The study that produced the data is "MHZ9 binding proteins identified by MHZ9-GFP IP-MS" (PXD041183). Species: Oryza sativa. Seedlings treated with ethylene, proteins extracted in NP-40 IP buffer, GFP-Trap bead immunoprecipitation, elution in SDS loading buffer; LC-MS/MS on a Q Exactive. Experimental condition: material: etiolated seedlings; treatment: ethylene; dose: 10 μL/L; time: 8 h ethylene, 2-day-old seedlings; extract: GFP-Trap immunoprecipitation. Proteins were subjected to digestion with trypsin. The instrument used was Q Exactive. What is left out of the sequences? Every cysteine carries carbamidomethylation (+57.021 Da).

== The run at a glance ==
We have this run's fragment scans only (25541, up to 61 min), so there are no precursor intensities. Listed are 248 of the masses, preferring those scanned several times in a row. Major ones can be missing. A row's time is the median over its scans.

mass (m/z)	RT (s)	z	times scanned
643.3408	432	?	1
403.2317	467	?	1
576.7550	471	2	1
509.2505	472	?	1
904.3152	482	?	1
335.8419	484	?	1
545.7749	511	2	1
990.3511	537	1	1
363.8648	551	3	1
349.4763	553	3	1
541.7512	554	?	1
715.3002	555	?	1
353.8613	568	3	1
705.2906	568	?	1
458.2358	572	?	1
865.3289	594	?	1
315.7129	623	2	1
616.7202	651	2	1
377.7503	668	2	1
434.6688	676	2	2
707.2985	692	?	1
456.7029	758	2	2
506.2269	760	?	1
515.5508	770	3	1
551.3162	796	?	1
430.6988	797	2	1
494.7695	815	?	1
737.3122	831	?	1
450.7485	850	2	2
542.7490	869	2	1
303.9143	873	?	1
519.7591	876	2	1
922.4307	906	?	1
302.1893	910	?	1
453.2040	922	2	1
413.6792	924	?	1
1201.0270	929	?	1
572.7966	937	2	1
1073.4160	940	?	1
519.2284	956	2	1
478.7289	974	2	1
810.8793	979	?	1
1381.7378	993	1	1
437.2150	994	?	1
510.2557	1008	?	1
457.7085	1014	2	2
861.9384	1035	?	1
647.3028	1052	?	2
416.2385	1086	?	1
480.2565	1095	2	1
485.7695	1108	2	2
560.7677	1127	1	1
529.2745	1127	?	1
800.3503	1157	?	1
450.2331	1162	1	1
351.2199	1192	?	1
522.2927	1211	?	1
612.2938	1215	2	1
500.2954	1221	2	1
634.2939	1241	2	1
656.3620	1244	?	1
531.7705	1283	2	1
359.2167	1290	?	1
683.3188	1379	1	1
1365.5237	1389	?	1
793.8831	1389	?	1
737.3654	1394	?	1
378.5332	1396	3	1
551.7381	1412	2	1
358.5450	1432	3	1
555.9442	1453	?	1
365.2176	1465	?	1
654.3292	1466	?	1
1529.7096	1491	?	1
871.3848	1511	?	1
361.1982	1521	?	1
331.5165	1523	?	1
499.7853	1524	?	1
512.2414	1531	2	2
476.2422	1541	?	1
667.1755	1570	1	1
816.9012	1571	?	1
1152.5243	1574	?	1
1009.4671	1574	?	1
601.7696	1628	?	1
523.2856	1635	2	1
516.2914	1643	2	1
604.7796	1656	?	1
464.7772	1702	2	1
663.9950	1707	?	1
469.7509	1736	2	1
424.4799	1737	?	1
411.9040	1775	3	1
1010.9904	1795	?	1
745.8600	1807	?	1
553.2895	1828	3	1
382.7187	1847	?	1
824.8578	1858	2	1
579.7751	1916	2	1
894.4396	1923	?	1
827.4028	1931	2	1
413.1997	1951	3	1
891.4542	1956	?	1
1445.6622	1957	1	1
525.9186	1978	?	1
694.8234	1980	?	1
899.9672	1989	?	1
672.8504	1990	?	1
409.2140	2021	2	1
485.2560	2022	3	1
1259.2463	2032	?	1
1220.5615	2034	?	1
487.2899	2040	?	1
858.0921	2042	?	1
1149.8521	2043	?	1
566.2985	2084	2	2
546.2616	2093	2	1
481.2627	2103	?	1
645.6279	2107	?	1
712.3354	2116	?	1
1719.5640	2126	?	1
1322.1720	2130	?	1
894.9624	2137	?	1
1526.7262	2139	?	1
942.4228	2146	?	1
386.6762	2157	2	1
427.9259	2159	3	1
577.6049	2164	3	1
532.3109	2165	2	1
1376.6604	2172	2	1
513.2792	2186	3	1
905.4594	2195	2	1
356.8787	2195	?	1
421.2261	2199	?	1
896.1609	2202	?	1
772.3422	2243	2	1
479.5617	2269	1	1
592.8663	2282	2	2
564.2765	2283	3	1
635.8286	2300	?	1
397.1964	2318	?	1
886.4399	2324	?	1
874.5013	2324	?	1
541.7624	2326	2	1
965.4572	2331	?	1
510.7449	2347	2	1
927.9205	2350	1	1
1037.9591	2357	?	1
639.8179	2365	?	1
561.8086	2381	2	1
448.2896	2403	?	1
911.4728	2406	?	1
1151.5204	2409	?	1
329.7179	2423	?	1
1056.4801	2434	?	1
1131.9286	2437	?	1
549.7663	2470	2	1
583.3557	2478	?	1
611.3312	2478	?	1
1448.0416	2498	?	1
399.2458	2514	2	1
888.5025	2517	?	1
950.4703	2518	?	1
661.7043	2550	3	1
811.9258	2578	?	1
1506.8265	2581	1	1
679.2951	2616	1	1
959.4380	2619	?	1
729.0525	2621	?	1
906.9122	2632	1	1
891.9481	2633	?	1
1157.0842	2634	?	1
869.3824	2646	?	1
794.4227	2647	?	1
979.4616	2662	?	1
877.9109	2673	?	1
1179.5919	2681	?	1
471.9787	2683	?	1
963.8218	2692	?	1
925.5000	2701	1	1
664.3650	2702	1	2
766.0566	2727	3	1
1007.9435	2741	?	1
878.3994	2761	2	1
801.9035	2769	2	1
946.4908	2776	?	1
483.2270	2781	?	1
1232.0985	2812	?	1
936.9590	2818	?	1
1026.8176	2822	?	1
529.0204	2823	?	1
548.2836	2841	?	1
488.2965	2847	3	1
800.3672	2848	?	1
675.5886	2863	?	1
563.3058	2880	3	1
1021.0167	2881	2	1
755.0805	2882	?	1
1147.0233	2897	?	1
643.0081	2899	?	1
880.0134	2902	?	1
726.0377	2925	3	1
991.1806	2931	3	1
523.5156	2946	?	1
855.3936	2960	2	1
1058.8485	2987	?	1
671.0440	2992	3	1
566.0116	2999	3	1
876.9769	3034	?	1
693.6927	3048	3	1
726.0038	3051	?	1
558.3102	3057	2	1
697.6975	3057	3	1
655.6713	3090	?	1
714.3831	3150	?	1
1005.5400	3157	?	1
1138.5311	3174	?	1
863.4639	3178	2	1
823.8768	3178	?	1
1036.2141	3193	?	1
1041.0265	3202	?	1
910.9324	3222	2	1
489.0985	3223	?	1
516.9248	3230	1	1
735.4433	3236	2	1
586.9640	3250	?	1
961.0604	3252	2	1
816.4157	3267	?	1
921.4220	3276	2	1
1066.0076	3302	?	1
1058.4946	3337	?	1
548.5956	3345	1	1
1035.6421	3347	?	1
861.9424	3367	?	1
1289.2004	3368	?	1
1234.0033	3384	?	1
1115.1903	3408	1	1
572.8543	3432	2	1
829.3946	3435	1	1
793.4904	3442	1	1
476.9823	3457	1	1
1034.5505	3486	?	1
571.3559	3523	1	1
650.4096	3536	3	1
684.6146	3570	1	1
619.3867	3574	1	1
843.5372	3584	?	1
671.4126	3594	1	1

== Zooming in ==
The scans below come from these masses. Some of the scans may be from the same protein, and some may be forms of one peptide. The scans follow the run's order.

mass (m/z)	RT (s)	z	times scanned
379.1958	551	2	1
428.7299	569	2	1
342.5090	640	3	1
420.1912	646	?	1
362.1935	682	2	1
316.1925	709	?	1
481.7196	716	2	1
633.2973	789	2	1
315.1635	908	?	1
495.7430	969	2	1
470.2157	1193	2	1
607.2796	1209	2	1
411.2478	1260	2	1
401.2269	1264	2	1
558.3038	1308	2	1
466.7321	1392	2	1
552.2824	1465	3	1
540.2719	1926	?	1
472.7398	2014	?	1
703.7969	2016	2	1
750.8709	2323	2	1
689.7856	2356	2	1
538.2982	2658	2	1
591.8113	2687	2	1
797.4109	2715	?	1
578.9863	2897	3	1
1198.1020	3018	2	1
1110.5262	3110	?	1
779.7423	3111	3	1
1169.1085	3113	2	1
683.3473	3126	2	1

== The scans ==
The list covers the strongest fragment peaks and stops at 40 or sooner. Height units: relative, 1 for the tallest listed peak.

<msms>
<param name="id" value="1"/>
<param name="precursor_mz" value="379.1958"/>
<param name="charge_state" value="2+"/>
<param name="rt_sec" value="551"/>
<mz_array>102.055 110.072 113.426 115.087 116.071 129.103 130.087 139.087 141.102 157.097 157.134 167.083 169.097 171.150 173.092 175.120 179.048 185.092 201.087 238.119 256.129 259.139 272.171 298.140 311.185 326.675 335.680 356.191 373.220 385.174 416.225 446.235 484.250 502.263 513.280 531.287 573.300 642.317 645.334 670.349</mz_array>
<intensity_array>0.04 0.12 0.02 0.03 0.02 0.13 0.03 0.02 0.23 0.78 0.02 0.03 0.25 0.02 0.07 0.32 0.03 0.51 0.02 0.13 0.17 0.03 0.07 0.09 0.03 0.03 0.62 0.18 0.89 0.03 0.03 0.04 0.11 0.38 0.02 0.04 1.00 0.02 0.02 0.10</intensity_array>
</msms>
Peaks accounted for: y1+ +R = 175.120; y3+ +PT = 373.220; y4+ +E = 502.263; y5+ +A = 573.300; y6+ +P = 670.349; y6++ = 335.680; b2+ +SP = 185.092; b3+ +A = 256.129; b4+ +E = 385.174; y2-NH3+ = 259.139; y3-NH3+ = 356.191; y4-H2O+ = 484.250; y6-H2O++ = 326.675; b2-H2O+ = 167.083; b3-H2O+ = 238.119; a2+ = 157.097; PA-CO internal = 141.102; PA internal = 169.097; AE-CO internal = 173.092; AE internal = 201.087; PAE internal = 298.140; imm(E) = 102.055
Leading candidate: SPAEPTR
Confidence: 99%
Other contenders: none
Protein: 14-3-3-like protein GF14-D (GF14D, Q2R2W2)

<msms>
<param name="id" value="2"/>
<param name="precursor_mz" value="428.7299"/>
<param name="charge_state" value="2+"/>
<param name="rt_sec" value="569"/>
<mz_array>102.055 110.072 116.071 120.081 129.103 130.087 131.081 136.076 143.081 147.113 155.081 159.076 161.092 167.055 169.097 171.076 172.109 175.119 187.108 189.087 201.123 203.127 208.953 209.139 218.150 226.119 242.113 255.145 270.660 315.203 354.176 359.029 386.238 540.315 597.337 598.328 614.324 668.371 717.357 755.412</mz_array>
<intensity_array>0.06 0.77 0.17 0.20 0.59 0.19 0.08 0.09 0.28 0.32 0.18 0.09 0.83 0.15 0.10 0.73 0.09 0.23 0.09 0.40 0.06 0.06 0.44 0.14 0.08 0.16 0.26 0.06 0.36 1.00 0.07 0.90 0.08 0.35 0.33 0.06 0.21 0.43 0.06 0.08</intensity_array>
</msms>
Peaks accounted for: y1+ +K = 147.113; y2+ +A = 218.150; y3+ +P = 315.203; y4+ +A = 386.238; y6+ +PG = 540.315; y6++ = 270.660; y7+ +G = 597.337; y8+ +A = 668.371; y9+ +S = 755.412; b2+ +TS = 189.087; y1-H2O+ = 129.103; y1-NH3+ = 130.087; y2-NH3+ = 201.123; b2-H2O+ = 171.076; b3-H2O+ = 242.113; a2+ = 161.092; SA-CO internal = 131.081; GP internal = 155.081; SA internal = 159.076; AP internal = 169.097; AGP internal = 226.119
Leading candidate: TSAGPGAPAK
Confidence: 99%
Other contenders: none
Protein: Os02g0497700 protein (Os02g0497700, Q6K925)

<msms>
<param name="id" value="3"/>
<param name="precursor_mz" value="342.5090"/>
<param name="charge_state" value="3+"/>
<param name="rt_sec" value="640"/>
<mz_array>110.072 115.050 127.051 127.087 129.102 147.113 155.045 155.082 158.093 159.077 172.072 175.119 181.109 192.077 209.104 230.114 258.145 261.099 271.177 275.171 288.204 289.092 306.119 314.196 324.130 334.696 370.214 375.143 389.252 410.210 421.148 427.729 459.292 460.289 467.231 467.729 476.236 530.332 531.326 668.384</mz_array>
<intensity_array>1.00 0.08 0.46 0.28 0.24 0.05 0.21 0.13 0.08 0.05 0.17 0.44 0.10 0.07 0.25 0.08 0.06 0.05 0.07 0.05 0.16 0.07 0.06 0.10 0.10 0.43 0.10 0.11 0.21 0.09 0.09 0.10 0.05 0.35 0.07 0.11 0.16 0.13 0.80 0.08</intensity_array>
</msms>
Peaks accounted for: y1+ +R = 175.119; y2+ +I = 288.204; y3+ +T = 389.252; y4+ +A = 460.289; y5+ +A = 531.326; y6+ +H = 668.384; y6++ = 334.696; y7++ +A = 370.214; y8++ +D = 427.729; b2+ +GN = 172.072; y1-NH3+ = 158.093; y2-NH3+ = 271.177; y9-NH3++ = 476.236; b2-NH3+ = 155.045; AH-CO internal = 181.109; AH internal = 209.104; DAH internal = 324.130; imm(H) = 110.072
Leading candidate: GNDAHAATIR
Confidence: 99%
Other contenders: none
Protein: 14-3-3-like protein GF14-D (GF14D, Q2R2W2)

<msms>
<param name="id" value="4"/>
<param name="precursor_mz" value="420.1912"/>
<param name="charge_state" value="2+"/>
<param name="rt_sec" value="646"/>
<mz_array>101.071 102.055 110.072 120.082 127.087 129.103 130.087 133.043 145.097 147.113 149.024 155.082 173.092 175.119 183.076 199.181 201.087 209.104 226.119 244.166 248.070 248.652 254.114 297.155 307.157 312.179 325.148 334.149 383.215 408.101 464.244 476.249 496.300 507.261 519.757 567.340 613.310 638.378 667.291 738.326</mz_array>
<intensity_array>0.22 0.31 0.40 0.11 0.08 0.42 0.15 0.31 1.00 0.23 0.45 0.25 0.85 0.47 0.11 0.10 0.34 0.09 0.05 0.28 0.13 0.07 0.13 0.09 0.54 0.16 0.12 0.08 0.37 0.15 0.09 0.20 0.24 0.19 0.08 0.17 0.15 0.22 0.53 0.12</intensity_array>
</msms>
Peaks accounted for: y1+ +K = 147.113; y4+ +SCL = 507.261; y5+ +C = 667.291; y5++ = 334.149; y6+ +A = 738.326; b2+ +TA = 173.092; y1-H2O+ = 129.103; y1-NH3+ = 130.087; b2-H2O+ = 155.082; a2+ = 145.097; CSC internal = 408.101; imm(C(cam)) = 133.043
Leading candidate: TACSCLK
Confidence: 98%
Other contenders: none
Protein: Non-specific lipid-transfer protein 3 (LTP110-A, Q2QYL3)

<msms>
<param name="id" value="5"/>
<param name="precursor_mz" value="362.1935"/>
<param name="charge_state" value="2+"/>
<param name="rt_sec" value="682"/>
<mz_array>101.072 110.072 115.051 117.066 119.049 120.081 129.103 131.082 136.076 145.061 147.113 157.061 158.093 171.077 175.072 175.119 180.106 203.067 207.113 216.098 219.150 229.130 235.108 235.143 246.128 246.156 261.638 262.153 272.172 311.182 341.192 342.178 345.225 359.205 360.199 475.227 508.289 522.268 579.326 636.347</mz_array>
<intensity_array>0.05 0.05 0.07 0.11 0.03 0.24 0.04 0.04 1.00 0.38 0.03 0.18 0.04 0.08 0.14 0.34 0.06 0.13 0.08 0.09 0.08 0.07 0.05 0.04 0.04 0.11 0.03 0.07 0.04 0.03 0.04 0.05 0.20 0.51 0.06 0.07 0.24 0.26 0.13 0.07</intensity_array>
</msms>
Peaks accounted for: y1+ +R = 175.119; y2+ +A = 246.156; y3+ +V = 345.225; y4+ +Y = 508.289; y5+ +A = 579.326; y6+ +G = 636.347; b2+ +SG = 145.061; b3+ +A = 216.098; y1-NH3+ = 158.093; y2-NH3+ = 229.130; a2+ = 117.066; AY-CO internal = 207.113; AY internal = 235.108; imm(Y) = 136.076
Leading candidate: SGAYVAR
Confidence: 99%
Other contenders: none
Protein: S-adenosylmethionine synthase 1 (SAM1, Q0DKY4)

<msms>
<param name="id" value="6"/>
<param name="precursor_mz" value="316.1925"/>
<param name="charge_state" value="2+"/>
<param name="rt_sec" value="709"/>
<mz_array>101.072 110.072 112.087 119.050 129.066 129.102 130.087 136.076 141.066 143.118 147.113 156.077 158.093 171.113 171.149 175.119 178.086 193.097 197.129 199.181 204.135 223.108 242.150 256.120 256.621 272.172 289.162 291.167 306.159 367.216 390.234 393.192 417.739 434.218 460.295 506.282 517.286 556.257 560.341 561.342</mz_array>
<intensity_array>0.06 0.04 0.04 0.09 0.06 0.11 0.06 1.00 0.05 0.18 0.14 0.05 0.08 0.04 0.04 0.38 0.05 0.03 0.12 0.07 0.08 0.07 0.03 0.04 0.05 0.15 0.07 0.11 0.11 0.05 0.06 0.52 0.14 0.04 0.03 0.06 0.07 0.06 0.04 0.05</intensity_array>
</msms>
Peaks accounted for: y1+ +K = 147.113; y2+ +G = 204.135; y3+ +S = 291.167; y4+ +V = 390.234; y6+ +GL = 560.341; b2+ +AG = 129.066; b3+ +L = 242.150; y1-H2O+ = 129.102; y1-NH3+ = 130.087; a2+ = 101.072
Leading candidate: AGLVSGK
Confidence: 90%
Other contenders: none
Protein: Phospholipase D alpha 1 (PLD1, Q43007)

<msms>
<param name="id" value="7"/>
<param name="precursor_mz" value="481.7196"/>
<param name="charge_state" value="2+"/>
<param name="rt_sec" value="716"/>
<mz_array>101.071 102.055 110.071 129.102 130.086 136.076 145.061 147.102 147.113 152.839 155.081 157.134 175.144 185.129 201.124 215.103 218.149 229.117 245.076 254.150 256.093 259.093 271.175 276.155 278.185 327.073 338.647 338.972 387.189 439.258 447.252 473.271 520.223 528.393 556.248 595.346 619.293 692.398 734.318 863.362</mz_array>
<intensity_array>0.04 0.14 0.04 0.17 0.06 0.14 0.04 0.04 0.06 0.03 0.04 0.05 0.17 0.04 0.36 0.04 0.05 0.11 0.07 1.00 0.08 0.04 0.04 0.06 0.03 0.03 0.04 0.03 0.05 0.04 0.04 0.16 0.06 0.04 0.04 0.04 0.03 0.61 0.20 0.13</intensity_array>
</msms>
Peaks accounted for: y1+ +K = 147.113; y2+ +E = 276.155; y4+ +DE = 520.223; y5+ +V = 619.293; y6+ +D = 734.318; y7+ +E = 863.362; b2+ +VE = 229.117; y1-H2O+ = 129.102; y1-NH3+ = 130.086; y3-H2O+ = 387.189; a2+ = 201.124; imm(E) = 102.055
Leading candidate: VEDVDEEK
Confidence: 99%
Other contenders: none
Protein: Heat shock protein 81-3 (HSP81-3, Q07078) (or a close relative)

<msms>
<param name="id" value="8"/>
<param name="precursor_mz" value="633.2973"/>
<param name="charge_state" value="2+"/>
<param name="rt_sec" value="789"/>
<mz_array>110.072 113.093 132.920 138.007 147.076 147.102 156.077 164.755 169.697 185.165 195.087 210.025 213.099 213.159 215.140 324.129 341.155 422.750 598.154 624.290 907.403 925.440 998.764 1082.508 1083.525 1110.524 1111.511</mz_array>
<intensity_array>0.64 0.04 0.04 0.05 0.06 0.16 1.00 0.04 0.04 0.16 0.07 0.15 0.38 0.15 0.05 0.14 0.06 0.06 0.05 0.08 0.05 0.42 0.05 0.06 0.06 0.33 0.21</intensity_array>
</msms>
Peaks accounted for: y1+ +H = 156.077; y2+ +G = 213.099; y3+ +Q = 341.155; b9+ = 925.440; b11+ +QG = 1110.524; y2-H2O+ = 195.087; y3-NH3+ = 324.129; precursor-H2O++ = 624.290; imm(H) = 110.072
Leading candidate: RPEEIGAGDQGH
Confidence: 75%
Other contenders: none
Protein: S-adenosylmethionine synthase 1 (SAM1, Q0DKY4) (or a close relative), if the peptide is right

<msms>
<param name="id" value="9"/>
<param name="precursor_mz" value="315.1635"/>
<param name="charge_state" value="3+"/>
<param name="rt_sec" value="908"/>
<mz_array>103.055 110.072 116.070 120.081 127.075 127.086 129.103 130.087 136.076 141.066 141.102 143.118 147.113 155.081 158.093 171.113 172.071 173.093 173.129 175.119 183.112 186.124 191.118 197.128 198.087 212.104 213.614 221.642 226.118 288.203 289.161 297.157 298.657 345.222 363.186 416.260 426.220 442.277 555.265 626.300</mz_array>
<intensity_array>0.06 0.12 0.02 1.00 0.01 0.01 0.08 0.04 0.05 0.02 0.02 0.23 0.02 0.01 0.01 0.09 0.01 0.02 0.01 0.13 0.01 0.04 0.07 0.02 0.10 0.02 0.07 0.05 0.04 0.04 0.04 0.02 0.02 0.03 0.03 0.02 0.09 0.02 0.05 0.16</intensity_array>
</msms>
Peaks accounted for: y1+ +R = 175.119; y2+ +N = 289.161; y3+ +H = 426.220; y3++ = 213.614; y4+ +E = 555.265; y5+ +A = 626.300; y6++ +V = 363.186; y1-NH3+ = 158.093; a2+ = 191.118; AV-CO internal = 143.118; AV internal = 171.113; imm(H) = 110.072; imm(F) = 120.081
Leading candidate: FAVAEHNR
Confidence: 99%
Other contenders: none
Protein: Cysteine proteinase inhibitor 10 (Os04g0350100, P0C579)

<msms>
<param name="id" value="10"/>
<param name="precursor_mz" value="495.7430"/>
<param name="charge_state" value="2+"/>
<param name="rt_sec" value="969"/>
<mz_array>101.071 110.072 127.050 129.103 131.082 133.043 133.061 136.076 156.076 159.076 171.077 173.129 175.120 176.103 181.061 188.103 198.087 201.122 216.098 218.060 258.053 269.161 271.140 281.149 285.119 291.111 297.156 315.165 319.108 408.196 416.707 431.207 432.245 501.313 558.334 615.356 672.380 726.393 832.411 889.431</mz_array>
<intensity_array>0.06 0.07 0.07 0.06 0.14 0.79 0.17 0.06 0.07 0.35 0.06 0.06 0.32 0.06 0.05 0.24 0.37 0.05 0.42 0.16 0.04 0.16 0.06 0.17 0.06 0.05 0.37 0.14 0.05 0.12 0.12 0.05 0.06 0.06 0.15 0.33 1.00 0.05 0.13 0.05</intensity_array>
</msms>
Peaks accounted for: y1+ +R = 175.120; y5+ = 501.313; y6+ +G = 558.334; y7+ +G = 615.356; y8+ +G = 672.380; y9+ +C = 832.411; y9++ = 416.707; y10+ +G = 889.431; b2+ +TG = 159.076; b3+ +C = 319.108; y9-NH3++ = 408.196; a2+ = 131.082; a3+ = 291.111; GC internal = 218.060; imm(C(cam)) = 133.043
Leading candidate: TGCGGGGGLVR
Confidence: 99%
Other contenders: none
Protein: Os12g0569300 protein (LOC_Os12g38150, Q2QND8)

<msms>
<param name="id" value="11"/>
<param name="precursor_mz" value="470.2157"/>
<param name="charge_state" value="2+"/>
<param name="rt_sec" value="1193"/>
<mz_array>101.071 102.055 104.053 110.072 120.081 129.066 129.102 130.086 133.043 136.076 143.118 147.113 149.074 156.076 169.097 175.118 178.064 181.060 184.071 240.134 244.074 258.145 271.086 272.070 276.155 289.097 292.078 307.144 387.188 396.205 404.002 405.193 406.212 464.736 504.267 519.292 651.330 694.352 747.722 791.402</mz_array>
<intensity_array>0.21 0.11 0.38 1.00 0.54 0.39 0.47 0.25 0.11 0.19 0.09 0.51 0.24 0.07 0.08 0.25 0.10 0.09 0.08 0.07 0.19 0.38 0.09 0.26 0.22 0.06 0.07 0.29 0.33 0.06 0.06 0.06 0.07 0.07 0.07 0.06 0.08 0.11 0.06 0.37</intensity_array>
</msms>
Peaks accounted for: y1+ +K = 147.113; y2+ +E = 276.155; y3+ +E = 405.193; y4+ +V = 504.267; y5+ +F = 651.330; b2+ +QC = 289.097; y1-H2O+ = 129.102; y1-NH3+ = 130.086; y2-H2O+ = 258.145; y3-H2O+ = 387.188; b2-H2O+ = 271.086; b2-NH3+ = 272.070; a1+ = 101.071; imm(E) = 102.055; imm(F) = 120.081; imm(C(cam)) = 133.043
Leading candidate: QCFVEEK
Confidence: 99%
Other contenders: none
Protein: Os02g0497700 protein (Os02g0497700, Q6K925)

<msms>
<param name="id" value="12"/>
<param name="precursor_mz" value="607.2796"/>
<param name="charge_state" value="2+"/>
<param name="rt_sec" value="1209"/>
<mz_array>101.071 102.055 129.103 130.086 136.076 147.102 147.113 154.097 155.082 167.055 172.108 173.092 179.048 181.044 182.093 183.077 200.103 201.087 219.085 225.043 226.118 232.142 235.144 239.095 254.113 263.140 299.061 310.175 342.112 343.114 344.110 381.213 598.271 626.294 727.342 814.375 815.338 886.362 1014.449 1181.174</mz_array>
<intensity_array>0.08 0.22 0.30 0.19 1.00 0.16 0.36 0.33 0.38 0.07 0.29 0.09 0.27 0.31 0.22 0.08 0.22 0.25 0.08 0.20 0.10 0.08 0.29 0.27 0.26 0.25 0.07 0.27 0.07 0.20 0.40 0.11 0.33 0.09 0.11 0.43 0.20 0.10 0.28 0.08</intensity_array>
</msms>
Peaks accounted for: y1+ +K = 147.113; y2+ +Y = 310.175; y3+ +A = 381.213; y5+ +MN = 626.294; y6+ +T = 727.342; y7+ +S = 814.375; y9+ +AE = 1014.449; b2+ +QA = 200.103; y1-H2O+ = 129.103; y1-NH3+ = 130.086; b2-H2O+ = 182.093; b2-NH3+ = 183.077; b3-NH3+ = 254.113; b8-H2O+ = 815.338; b9-H2O+ = 886.362; a1+ = 101.071; a2+ = 172.108; precursor-H2O++ = 598.271; AE-CO internal = 173.092; AE internal = 201.087; imm(E) = 102.055; imm(Y) = 136.076
Leading candidate: QAAESTMNAYK
Confidence: 99%
Other contenders: none
Protein: 14-3-3-like protein GF14-D (GF14D, Q2R2W2)

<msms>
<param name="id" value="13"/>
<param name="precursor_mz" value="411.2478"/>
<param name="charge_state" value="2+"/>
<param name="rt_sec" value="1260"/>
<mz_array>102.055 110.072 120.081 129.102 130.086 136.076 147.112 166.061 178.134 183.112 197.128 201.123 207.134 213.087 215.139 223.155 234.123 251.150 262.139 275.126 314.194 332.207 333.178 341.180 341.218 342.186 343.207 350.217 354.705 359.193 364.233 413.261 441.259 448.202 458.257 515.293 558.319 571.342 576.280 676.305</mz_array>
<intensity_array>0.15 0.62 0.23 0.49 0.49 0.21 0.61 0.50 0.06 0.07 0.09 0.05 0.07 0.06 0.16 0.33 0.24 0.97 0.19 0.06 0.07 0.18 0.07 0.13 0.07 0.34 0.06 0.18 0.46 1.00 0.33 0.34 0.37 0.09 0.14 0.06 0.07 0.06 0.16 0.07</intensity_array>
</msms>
Peaks accounted for: y1+ +K = 147.112; y2+ +D = 262.139; y3+ +P = 359.193; y4+ +V = 458.257; y5+ +I = 571.342; y6++ +H = 354.705; b2+ +IH = 251.150; b3+ +I = 364.233; y1-H2O+ = 129.102; y1-NH3+ = 130.086; y3-H2O+ = 341.180; a2+ = 223.155; VP internal = 197.128; PD internal = 213.087; HIV internal = 350.217; imm(H) = 110.072
Leading candidate: IHIVPDK
Confidence: 99%
Other contenders: none
Protein: Heat shock protein 81-3 (HSP81-3, Q07078) (or a close relative)

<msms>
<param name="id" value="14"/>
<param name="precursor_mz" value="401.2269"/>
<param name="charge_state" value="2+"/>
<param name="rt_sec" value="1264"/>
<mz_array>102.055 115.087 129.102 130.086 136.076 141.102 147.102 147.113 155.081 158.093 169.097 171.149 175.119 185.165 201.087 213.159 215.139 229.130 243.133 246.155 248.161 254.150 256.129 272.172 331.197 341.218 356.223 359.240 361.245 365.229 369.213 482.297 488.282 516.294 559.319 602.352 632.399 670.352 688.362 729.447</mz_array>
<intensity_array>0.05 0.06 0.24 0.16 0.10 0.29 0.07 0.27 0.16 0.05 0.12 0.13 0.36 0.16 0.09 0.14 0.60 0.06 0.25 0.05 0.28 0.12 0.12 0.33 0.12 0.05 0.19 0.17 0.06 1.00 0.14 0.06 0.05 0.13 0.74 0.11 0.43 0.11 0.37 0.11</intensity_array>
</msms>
Peaks accounted for: y1+ +R = 175.119; y2+ +A = 246.155; y3+ +L = 359.240; y4+ +E = 488.282; y5+ +A = 559.319; y6+ +E = 688.362; b2+ +IE = 243.133; y1-NH3+ = 158.093; y2-NH3+ = 229.130; y6-H2O+ = 670.352; a2+ = 215.139; imm(E) = 102.055
Leading candidate: IEAELAR
Confidence: 99%
Other contenders: none
Protein: 14-3-3-like protein GF14-D (GF14D, Q2R2W2)

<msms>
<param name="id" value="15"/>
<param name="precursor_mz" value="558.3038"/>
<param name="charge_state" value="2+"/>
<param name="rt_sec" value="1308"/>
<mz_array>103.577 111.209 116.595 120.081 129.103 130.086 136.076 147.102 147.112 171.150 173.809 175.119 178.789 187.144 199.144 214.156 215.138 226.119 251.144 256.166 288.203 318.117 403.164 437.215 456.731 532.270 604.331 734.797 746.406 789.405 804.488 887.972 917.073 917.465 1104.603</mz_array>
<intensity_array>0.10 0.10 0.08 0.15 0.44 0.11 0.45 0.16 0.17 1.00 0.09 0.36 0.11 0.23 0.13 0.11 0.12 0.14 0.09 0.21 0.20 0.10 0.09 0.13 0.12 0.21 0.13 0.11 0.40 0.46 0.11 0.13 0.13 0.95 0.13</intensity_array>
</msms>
Peaks accounted for: y1+ +R = 175.119; y5+ = 604.331; y8+ +GGA = 789.405; y10+ +GA = 917.465; b2+ +VV = 199.144; b3+ +G = 256.166; a2+ = 171.150
Leading candidate: VVGAGGAVVACR
Confidence: 75%
Other contenders: none
Protein: Os12g0569300 protein (LOC_Os12g38150, Q2QND8), if the peptide is right

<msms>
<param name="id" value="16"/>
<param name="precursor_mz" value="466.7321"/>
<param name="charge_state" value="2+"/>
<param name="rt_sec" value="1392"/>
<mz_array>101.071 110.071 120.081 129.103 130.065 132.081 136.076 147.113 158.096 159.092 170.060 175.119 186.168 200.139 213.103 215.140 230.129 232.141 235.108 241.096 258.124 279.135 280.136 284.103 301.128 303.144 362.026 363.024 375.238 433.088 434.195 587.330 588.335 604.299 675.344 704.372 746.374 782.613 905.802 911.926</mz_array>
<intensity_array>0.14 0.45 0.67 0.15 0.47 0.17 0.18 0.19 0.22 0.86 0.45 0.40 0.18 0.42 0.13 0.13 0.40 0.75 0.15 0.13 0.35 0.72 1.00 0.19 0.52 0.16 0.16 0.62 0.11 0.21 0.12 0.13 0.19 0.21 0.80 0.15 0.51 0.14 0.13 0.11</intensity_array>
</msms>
Peaks accounted for: y1+ +R = 175.119; y2+ +G = 232.141; y4+ +SD = 434.195; y6+ +AV = 604.299; y7+ +A = 675.344; y8+ +A = 746.374; b2+ +WA = 258.124; a2+ = 230.129; imm(W) = 159.092
Leading candidate: WAAAVSDGR
Confidence: 95%
Other contenders: none
Protein: Heme binding protein 2 (Os01g0210500, A0A8J8XXQ4)

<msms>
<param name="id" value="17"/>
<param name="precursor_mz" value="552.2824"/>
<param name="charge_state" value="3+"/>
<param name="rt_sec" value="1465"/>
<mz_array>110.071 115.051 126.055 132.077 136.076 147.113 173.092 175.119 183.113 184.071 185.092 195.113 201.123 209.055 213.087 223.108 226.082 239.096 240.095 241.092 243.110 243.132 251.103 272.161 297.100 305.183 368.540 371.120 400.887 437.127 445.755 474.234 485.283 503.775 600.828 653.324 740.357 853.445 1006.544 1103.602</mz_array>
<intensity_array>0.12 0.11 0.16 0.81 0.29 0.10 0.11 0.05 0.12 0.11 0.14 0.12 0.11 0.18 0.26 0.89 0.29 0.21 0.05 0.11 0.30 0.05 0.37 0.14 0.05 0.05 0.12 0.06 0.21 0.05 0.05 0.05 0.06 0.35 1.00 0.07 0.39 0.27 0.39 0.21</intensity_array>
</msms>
Peaks accounted for: y1+ +R = 175.119; y9+ = 1006.544; y9++ = 503.775; y10+ +P = 1103.602; y11++ +P = 600.828; b2+ +NQ = 243.110; b2-NH3+ = 226.082; imm(H) = 110.071
Leading candidate: NQPDPPPAEGLHVQR
Confidence: 90%
Other contenders: none
Protein: Heme binding protein 2 (Os01g0210500, A0A8J8XXQ4)

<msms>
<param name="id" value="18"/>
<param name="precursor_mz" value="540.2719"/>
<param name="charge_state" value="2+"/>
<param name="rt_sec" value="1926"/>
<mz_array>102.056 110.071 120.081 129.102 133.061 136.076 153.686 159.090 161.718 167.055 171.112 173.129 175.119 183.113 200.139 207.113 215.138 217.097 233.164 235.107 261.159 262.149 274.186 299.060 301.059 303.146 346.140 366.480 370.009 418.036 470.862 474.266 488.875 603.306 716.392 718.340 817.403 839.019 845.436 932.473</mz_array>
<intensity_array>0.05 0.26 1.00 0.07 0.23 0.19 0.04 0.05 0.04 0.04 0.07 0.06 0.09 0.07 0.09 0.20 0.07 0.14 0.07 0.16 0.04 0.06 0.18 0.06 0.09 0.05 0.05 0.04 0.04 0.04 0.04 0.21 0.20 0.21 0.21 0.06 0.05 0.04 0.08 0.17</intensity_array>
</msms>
Peaks accounted for: y1+ +R = 175.119; y2+ +V = 274.186; y4+ +AE = 474.266; y5+ +E = 603.306; y6+ +L = 716.392; y7+ +E = 845.436; y8+ +S = 932.473; b2+ +FS = 235.107; b2-H2O+ = 217.097; b3-H2O+ = 346.140; a2+ = 207.113; imm(E) = 102.056; imm(F) = 120.081
Leading candidate: FSELEAEVR
Confidence: 99%
Other contenders: none
Protein: Os01g0862300 protein (Os01g0862300, Q0JHI3)

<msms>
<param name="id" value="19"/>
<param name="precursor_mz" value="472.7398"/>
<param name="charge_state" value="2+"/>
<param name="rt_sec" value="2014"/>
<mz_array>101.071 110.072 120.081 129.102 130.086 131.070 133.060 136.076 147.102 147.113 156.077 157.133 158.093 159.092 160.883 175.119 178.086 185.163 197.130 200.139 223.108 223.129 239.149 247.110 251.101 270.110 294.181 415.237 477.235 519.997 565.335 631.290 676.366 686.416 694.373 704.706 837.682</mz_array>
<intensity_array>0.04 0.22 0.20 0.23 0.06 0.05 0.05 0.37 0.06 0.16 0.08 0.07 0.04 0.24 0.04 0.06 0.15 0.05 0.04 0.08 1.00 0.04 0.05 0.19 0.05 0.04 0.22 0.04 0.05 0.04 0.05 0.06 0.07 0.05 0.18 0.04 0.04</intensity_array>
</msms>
Peaks accounted for: y1+ +K = 147.113; y2+ +F = 294.181; y5+ +TGI = 565.335; y6+ +E = 694.373; b2+ +SY = 251.101; y1-H2O+ = 129.102; y1-NH3+ = 130.086; y6-H2O+ = 676.366; a2+ = 223.108; imm(F) = 120.081; imm(Y) = 136.076
Leading candidate: SYETGIFK
Confidence: 70%
Other contenders: none
Protein: Os01g0862300 protein (Os01g0862300, Q0JHI3), if the peptide is right

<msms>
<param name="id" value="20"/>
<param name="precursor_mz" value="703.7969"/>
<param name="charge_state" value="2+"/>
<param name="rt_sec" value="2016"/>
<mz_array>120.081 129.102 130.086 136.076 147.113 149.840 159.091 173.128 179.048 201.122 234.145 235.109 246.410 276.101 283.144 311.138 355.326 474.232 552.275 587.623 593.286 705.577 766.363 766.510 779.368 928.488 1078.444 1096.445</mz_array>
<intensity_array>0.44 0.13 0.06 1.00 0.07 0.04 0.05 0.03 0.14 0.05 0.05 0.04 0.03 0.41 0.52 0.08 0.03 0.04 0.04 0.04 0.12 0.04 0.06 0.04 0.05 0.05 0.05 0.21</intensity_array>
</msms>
Peaks accounted for: y1+ +K = 147.113; y2+ +S = 234.145; y6+ = 593.286; y7+ +W = 779.368; y10+ +SDD = 1096.445; b2+ +YF = 311.138; y1-H2O+ = 129.102; y1-NH3+ = 130.086; y10-H2O+ = 1078.444; a2+ = 283.144; FS internal = 235.109; imm(F) = 120.081; imm(Y) = 136.076; imm(W) = 159.091
Leading candidate: YFSDDWSSNASK
Confidence: 90%
Other contenders: none
Protein: Coatomer subunit zeta-2 (COPZ2, Q6Z844)

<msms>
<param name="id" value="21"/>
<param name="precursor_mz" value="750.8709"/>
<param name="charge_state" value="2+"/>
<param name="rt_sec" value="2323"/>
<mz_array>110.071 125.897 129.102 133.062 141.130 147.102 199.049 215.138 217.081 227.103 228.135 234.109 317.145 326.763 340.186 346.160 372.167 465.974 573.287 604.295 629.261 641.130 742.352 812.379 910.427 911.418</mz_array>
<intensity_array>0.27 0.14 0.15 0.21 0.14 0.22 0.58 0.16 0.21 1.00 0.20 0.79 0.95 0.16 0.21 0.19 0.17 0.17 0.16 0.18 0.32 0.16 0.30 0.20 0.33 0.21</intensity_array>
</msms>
Peaks accounted for: y1+ +N = 133.062; y2+ +T = 234.109; y5+ +PEI = 573.287; b3+ +AYH = 372.167; b6+ +EQL = 742.352; y2-NH3+ = 217.081; b8-NH3+ = 911.418; PEI internal = 340.186; imm(H) = 110.071
Leading candidate: AYHEQLSVPEITN
Confidence: 99%
Other contenders: none
Protein: Tubulin alpha-1 chain (TUBA1, P28752)

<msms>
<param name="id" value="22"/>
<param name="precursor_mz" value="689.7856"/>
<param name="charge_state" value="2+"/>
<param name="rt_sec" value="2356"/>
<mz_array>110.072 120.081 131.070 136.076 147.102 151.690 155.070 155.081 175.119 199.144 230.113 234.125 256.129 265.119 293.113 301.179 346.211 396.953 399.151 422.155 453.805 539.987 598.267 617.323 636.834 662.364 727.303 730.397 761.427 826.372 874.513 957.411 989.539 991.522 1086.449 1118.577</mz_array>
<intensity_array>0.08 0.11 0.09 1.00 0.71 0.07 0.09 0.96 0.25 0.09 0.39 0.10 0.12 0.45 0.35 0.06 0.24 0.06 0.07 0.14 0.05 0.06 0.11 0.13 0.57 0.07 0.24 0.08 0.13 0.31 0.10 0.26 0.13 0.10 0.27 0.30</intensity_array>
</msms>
Peaks accounted for: y1+ +R = 175.119; y4+ +YME = 598.267; y5+ +E = 727.303; y6+ +V = 826.372; y7+ +M = 957.411; y8+ +E = 1086.449; b2+ +YE = 293.113; b3+ +E = 422.155; a2+ = 265.119; imm(Y) = 136.076
Leading candidate: YEEMVEYMER
Confidence: 99%
Other contenders: none
Protein: 14-3-3-like protein GF14-D (GF14D, Q2R2W2)

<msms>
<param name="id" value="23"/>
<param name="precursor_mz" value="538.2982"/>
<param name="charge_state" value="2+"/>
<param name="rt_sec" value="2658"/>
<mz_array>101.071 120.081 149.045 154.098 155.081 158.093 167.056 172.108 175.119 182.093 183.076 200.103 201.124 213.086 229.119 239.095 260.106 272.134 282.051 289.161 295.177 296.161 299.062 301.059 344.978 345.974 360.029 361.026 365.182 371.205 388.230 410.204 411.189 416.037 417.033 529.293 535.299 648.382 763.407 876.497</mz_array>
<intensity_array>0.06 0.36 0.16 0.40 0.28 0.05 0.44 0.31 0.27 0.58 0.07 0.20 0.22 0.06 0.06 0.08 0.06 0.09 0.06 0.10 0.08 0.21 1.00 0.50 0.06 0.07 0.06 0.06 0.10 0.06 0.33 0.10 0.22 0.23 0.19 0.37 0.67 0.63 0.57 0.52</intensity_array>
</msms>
Peaks accounted for: y1+ +R = 175.119; y2+ +N = 289.161; y3+ +V = 388.230; y4+ +F = 535.299; y5+ +L = 648.382; y6+ +D = 763.407; y7+ +L = 876.497; b2+ +QA = 200.103; y1-NH3+ = 158.093; y2-NH3+ = 272.134; y3-NH3+ = 371.205; b2-H2O+ = 182.093; b2-NH3+ = 183.076; b3-H2O+ = 295.177; b3-NH3+ = 296.161; b4-H2O+ = 410.204; b4-NH3+ = 411.189; a1+ = 101.071; a2+ = 172.108; precursor-H2O++ = 529.293; LD-CO internal = 201.124; LD internal = 229.119; imm(F) = 120.081
Leading candidate: QALDLFVNR
Confidence: 99%
Other contenders: none
Protein: Os01g0862300 protein (Os01g0862300, Q0JHI3)

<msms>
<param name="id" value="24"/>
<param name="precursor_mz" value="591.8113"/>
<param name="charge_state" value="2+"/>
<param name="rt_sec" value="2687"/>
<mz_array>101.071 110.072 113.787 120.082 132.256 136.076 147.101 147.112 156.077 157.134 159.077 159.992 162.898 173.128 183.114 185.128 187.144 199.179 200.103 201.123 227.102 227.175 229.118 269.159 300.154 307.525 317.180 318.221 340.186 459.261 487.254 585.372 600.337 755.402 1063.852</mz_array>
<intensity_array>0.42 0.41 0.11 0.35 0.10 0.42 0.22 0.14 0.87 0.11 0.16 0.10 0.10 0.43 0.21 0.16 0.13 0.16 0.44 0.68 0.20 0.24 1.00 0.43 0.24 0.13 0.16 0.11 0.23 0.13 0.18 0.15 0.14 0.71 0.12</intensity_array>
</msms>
Peaks accounted for: y1+ +H = 156.077; y2+ +I = 269.159; y6+ = 755.402; b2+ +LD = 229.118; b3+ +A = 300.154; a2+ = 201.123; AQ internal = 200.103; PE internal = 227.102; PEL internal = 340.186; PELF internal = 487.254; PELFI internal = 600.337; imm(Q) = 101.071; imm(H) = 110.072; imm(F) = 120.082
Leading candidate: LDAQPELFIH
Confidence: 99%
Other contenders: none
Protein: Heat shock protein 81-3 (HSP81-3, Q07078) (or a close relative)

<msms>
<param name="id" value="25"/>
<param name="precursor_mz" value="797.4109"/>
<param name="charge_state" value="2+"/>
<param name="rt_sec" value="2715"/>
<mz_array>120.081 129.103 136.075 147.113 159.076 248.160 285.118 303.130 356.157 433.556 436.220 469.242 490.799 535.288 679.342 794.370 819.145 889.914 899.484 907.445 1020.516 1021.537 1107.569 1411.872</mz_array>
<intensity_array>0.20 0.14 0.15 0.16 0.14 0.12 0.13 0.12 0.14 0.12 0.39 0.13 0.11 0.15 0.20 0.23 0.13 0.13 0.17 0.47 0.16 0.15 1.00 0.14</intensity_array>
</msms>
Peaks accounted for: y1+ +K = 147.113; y2+ +T = 248.160; y4+ +GM = 436.220; y5+ +V = 535.288; y7+ +SG = 679.342; y8+ +D = 794.370; y9+ +I = 907.445; y11+ +SI = 1107.569; b2+ +AS = 159.076; y1-H2O+ = 129.103; b4-H2O+ = 356.157; b5-H2O+ = 469.242; SNT-H2O internal = 285.118; SNT internal = 303.130
Leading candidate: ASNTLSIIDSGVGMTK
Confidence: 99%
Other contenders: none
Protein: Heat shock protein 81-3 (HSP81-3, Q07078) (or a close relative)

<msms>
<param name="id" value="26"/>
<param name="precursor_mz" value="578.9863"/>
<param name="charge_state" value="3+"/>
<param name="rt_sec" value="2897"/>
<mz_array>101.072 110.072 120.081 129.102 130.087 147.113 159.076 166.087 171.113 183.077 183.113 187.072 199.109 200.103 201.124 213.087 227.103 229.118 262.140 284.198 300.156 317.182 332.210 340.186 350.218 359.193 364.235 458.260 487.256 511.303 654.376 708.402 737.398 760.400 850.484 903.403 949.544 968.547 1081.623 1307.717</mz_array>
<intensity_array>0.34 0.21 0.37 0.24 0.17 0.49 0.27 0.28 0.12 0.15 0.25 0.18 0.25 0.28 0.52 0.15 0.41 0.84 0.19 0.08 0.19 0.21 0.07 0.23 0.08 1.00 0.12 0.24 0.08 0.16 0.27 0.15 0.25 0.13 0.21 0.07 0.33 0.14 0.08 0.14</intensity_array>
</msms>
Compared with scan 24, this peptide measures about 552.33 Da heavier. The peaks in common include scan 24's b2+ and b3+. Moved by the same mass: that scan's y1+ to 708.402 (y6+ here).
Peaks accounted for: y1+ +K = 147.113; y2+ +D = 262.140; y3+ +P = 359.193; y4+ +V = 458.260; y6+ +HI = 708.402; y8+ +FI = 968.547; y11++ +PEL = 654.376; b2+ +LD = 229.118; b3+ +A = 300.156; b13++ = 737.398; y1-H2O+ = 129.102; y1-NH3+ = 130.087; a2+ = 201.124; DA-CO internal = 159.076; DA internal = 187.072; PE-CO internal = 199.109; AQ internal = 200.103; PD internal = 213.087; PE internal = 227.103; PEL internal = 340.186; HIV internal = 350.218; IHI internal = 364.235; PELF internal = 487.256; LFIH internal = 511.303; imm(Q) = 101.072; imm(H) = 110.072; imm(F) = 120.081
Leading candidate: LDAQPELFIHIVPDK
Confidence: 99%
Other contenders: none
Protein: Heat shock protein 81-3 (HSP81-3, Q07078) (or a close relative)

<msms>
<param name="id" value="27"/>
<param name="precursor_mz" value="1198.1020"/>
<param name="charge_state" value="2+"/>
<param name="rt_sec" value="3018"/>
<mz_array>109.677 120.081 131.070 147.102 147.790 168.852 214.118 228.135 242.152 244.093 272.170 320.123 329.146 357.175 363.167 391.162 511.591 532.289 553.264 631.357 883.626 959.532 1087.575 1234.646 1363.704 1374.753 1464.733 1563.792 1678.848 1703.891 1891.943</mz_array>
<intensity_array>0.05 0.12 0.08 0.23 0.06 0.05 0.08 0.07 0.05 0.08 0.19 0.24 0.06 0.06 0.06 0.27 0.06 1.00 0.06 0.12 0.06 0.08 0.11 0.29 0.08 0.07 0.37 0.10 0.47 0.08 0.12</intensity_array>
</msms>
Peaks accounted for: y2+ +PR = 272.170; y4+ +PY = 532.289; y5+ +V = 631.357; y8+ +TNL = 959.532; y9+ +Q = 1087.575; y10+ +F = 1234.646; y11+ +E = 1363.704; y12+ +T = 1464.733; y13+ +V = 1563.792; y14+ +D = 1678.848; y16+ +NV = 1891.943; b3+ +FDG = 320.123; b4+ +A = 391.162; a4+ = 363.167; NV internal = 214.118; IN internal = 228.135; DGA internal = 244.093; NVD internal = 329.146; DGAI internal = 357.175; imm(F) = 120.081
Leading candidate: FDGAINVDVTEFQTNLVPYPR
Confidence: 99%
Other contenders: none
Protein: Tubulin alpha-1 chain (TUBA1, P28752)

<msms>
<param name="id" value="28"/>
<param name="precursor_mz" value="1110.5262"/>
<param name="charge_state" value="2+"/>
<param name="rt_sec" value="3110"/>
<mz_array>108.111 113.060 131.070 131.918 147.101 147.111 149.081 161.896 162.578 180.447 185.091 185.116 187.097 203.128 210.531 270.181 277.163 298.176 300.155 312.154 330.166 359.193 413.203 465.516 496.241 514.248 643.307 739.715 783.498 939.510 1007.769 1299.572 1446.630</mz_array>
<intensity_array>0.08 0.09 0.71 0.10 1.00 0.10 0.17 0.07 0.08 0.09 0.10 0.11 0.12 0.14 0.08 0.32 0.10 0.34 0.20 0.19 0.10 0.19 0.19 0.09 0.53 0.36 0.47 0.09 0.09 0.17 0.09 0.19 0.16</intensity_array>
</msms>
Peaks accounted for: y1+ +K = 147.111; y3+ +PD = 359.193; y12+ = 1299.572; y13+ +F = 1446.630; b2+ +[Acetyl]-AA = 185.091; b3+ +L = 298.176; b4+ +D = 413.203; b5+ +T = 514.248; b5-H2O+ = 496.241; b6-H2O+ = 643.307; a3+ = 270.181; ALD internal = 300.155; LDT-H2O internal = 312.154; LDT internal = 330.166
Leading candidate: [Acetyl]-AALDTFLFTSESVNEGHPDK
Confidence: 90%
Other contenders: none
Protein: S-adenosylmethionine synthase 1 (SAM1, Q0DKY4)

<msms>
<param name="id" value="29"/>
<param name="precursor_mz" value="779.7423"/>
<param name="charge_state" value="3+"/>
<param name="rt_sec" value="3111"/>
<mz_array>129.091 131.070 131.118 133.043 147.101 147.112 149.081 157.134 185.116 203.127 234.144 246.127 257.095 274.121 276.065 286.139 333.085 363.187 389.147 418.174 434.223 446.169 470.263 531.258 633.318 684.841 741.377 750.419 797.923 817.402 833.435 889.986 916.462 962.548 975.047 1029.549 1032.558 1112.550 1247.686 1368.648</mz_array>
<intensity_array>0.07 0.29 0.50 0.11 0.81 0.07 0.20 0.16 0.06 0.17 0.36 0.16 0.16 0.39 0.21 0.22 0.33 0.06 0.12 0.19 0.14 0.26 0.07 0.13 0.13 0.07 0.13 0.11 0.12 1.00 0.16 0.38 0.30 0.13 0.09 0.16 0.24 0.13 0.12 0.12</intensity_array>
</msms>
Peaks accounted for: y1+ +K = 147.112; y2+ +S = 234.144; y3+ +E = 363.187; y4+ +A = 434.223; y7+ +AGA = 633.318; y9+ +PS = 817.402; y10+ +V = 916.462; y11+ +L = 1029.549; y14+ +DSH = 1368.648; y14++ = 684.841; y15++ +L = 741.377; y16++ +L = 797.923; y17++ +A = 833.435; y18++ +L = 889.986; y20++ +GI = 975.047; y21++ +D = 1032.558; y22++ +C = 1112.550; b2+ +IC = 274.121; b3+ +D = 389.147; b4+ +G = 446.169; a2+ = 246.127; a4+ = 418.174; CD internal = 276.065; DGI internal = 286.139; CDG internal = 333.085; imm(C(cam)) = 133.043
Leading candidate: ICDGILALLDSHLVPSAGAAESK
Confidence: 99%
Other contenders: none
Protein: 14-3-3-like protein GF14-D (GF14D, Q2R2W2)

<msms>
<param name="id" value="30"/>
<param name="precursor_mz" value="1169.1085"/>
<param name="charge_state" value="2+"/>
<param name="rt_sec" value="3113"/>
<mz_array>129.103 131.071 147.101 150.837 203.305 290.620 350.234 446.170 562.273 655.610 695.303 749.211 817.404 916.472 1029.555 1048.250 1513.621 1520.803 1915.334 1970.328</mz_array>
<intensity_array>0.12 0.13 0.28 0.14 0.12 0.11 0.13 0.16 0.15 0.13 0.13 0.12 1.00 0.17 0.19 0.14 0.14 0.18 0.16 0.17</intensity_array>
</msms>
Same neutral mass as scan 29, in a different charge state and at about the same time. Recurring here: scan 29's b4+, y9+, y10+ and y11+.
Peaks accounted for: y9+ = 817.404; y10+ +V = 916.472; y11+ +L = 1029.555; b4+ = 446.170; b14+ = 1520.803; y1-H2O+ = 129.103
Leading candidate: ICDGILALLDSHLVPSAGAAESK
Confidence: 60%
Other contenders: none
Protein: 14-3-3-like protein GF14-D (GF14D, Q2R2W2), if the peptide is right

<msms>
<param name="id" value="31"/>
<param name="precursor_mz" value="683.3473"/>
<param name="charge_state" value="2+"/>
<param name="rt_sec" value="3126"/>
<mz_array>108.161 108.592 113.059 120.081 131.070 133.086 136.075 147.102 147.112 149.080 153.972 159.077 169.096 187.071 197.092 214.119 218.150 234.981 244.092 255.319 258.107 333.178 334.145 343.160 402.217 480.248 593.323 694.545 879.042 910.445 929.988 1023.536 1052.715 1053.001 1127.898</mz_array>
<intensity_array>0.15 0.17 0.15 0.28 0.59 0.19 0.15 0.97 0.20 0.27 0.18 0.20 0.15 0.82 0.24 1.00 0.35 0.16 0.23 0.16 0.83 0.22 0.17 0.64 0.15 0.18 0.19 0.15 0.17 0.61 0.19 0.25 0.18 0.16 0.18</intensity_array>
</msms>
Peaks accounted for: y1+ +K = 147.112; y2+ +A = 218.150; y3+ +D = 333.178; y4+ +F = 480.248; y5+ +L = 593.323; y7+ +WM = 910.445; y8+ +I = 1023.536; b2+ +VN = 214.119; b3+ +E = 343.160; b2-NH3+ = 197.092; imm(F) = 120.081
Leading candidate: VNEIWMLFDAK
Confidence: 99%
Other contenders: none
Protein: Heme binding protein 2 (Os01g0210500, A0A8J8XXQ4)

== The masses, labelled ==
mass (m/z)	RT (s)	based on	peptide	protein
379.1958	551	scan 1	SPAEPTR	GF14D
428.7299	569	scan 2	TSAGPGAPAK	Os02g0497700 protein (Q6K925)
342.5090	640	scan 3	GNDAHAATIR	GF14D
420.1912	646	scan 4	TACSCLK	LTP110-A
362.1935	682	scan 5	SGAYVAR	SAM1
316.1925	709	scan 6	AGLVSGK	PLD1
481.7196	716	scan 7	VEDVDEEK	HSP81-3 (or a close relative)
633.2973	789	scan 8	RPEEIGAGDQGH (uncertain)	SAM1 (or a close relative), if the peptide is right
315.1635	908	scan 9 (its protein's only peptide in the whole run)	FAVAEHNR	Os04g0350100 (rests on one peptide)
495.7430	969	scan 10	TGCGGGGGLVR	Os12g0569300 protein (Q2QND8)
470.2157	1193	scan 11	QCFVEEK	Os02g0497700 protein (Q6K925)
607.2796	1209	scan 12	QAAESTMNAYK	GF14D
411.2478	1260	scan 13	IHIVPDK	HSP81-3 (or a close relative)
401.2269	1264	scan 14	IEAELAR	GF14D
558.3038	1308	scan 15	VVGAGGAVVACR (uncertain)	Os12g0569300 protein (Q2QND8), if the peptide is right
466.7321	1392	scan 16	WAAAVSDGR	Heme binding protein 2 (A0A8J8XXQ4)
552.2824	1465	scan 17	NQPDPPPAEGLHVQR	Heme binding protein 2 (A0A8J8XXQ4)
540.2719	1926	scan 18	FSELEAEVR	Os01g0862300 protein (Q0JHI3)
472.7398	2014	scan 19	SYETGIFK (uncertain)	Os01g0862300 protein (Q0JHI3), if the peptide is right
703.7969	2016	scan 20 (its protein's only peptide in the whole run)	YFSDDWSSNASK	COPZ2 (rests on one peptide)
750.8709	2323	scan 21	AYHEQLSVPEITN	TUBA1
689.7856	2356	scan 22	YEEMVEYMER	GF14D
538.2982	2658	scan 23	QALDLFVNR	Os01g0862300 protein (Q0JHI3)
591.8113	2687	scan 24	LDAQPELFIH	HSP81-3 (or a close relative)
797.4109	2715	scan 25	ASNTLSIIDSGVGMTK	HSP81-3 (or a close relative)
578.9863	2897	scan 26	LDAQPELFIHIVPDK	HSP81-3 (or a close relative)
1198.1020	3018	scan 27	FDGAINVDVTEFQTNLVPYPR	TUBA1
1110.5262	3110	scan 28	[Acetyl]-AALDTFLFTSESVNEGHPDK	SAM1
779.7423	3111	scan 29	ICDGILALLDSHLVPSAGAAESK	GF14D
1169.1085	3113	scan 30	ICDGILALLDSHLVPSAGAAESK (uncertain)	GF14D, if the peptide is right
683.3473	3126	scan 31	VNEIWMLFDAK	Heme binding protein 2 (A0A8J8XXQ4)

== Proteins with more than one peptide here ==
- Scans 1, 3, 12, 14, 22 and 29: 6 peptides of 14-3-3-like protein GF14-D (GF14D, Q2R2W2). These scans cover residues 2-8, 24-33, 84-93, 99-128 and 153-163 of its 265 residues. Scan 30 may belong here too.
- Scans 2 and 11: 2 peptides of Os02g0497700 protein (Os02g0497700, Q6K925). These scans cover residues 385-391 and 471-480 of its 480 residues.
- Scans 5 and 28: 2 peptides of S-adenosylmethionine synthase 1 (SAM1, Q0DKY4). These scans cover residues 2-21 and 284-290 of its 396 residues. Scan 8 may belong here too.
- Scans 7, 13, 24, 25 and 26: 5 peptides of Heat shock protein 81-3 (HSP81-3, Q07078). These scans cover residues 58-88 and 236-243 of its 699 residues. Each could also come from a close relative.
- Scans 16, 17 and 31: 3 peptides of Heme binding protein 2 (Os01g0210500, A0A8J8XXQ4). These scans cover residues 121-135, 172-180 and 203-213 of its 218 residues.
- Scans 18 and 23: 2 peptides of Os01g0862300 protein (Os01g0862300, Q0JHI3). These scans cover residues 108-116 and 321-329 of its 399 residues. Scan 19 may belong here too.
- Scans 21 and 27: 2 peptides of Tubulin alpha-1 chain (TUBA1, P28752). These scans cover residues 244-264 and 281-293 of its 450 residues.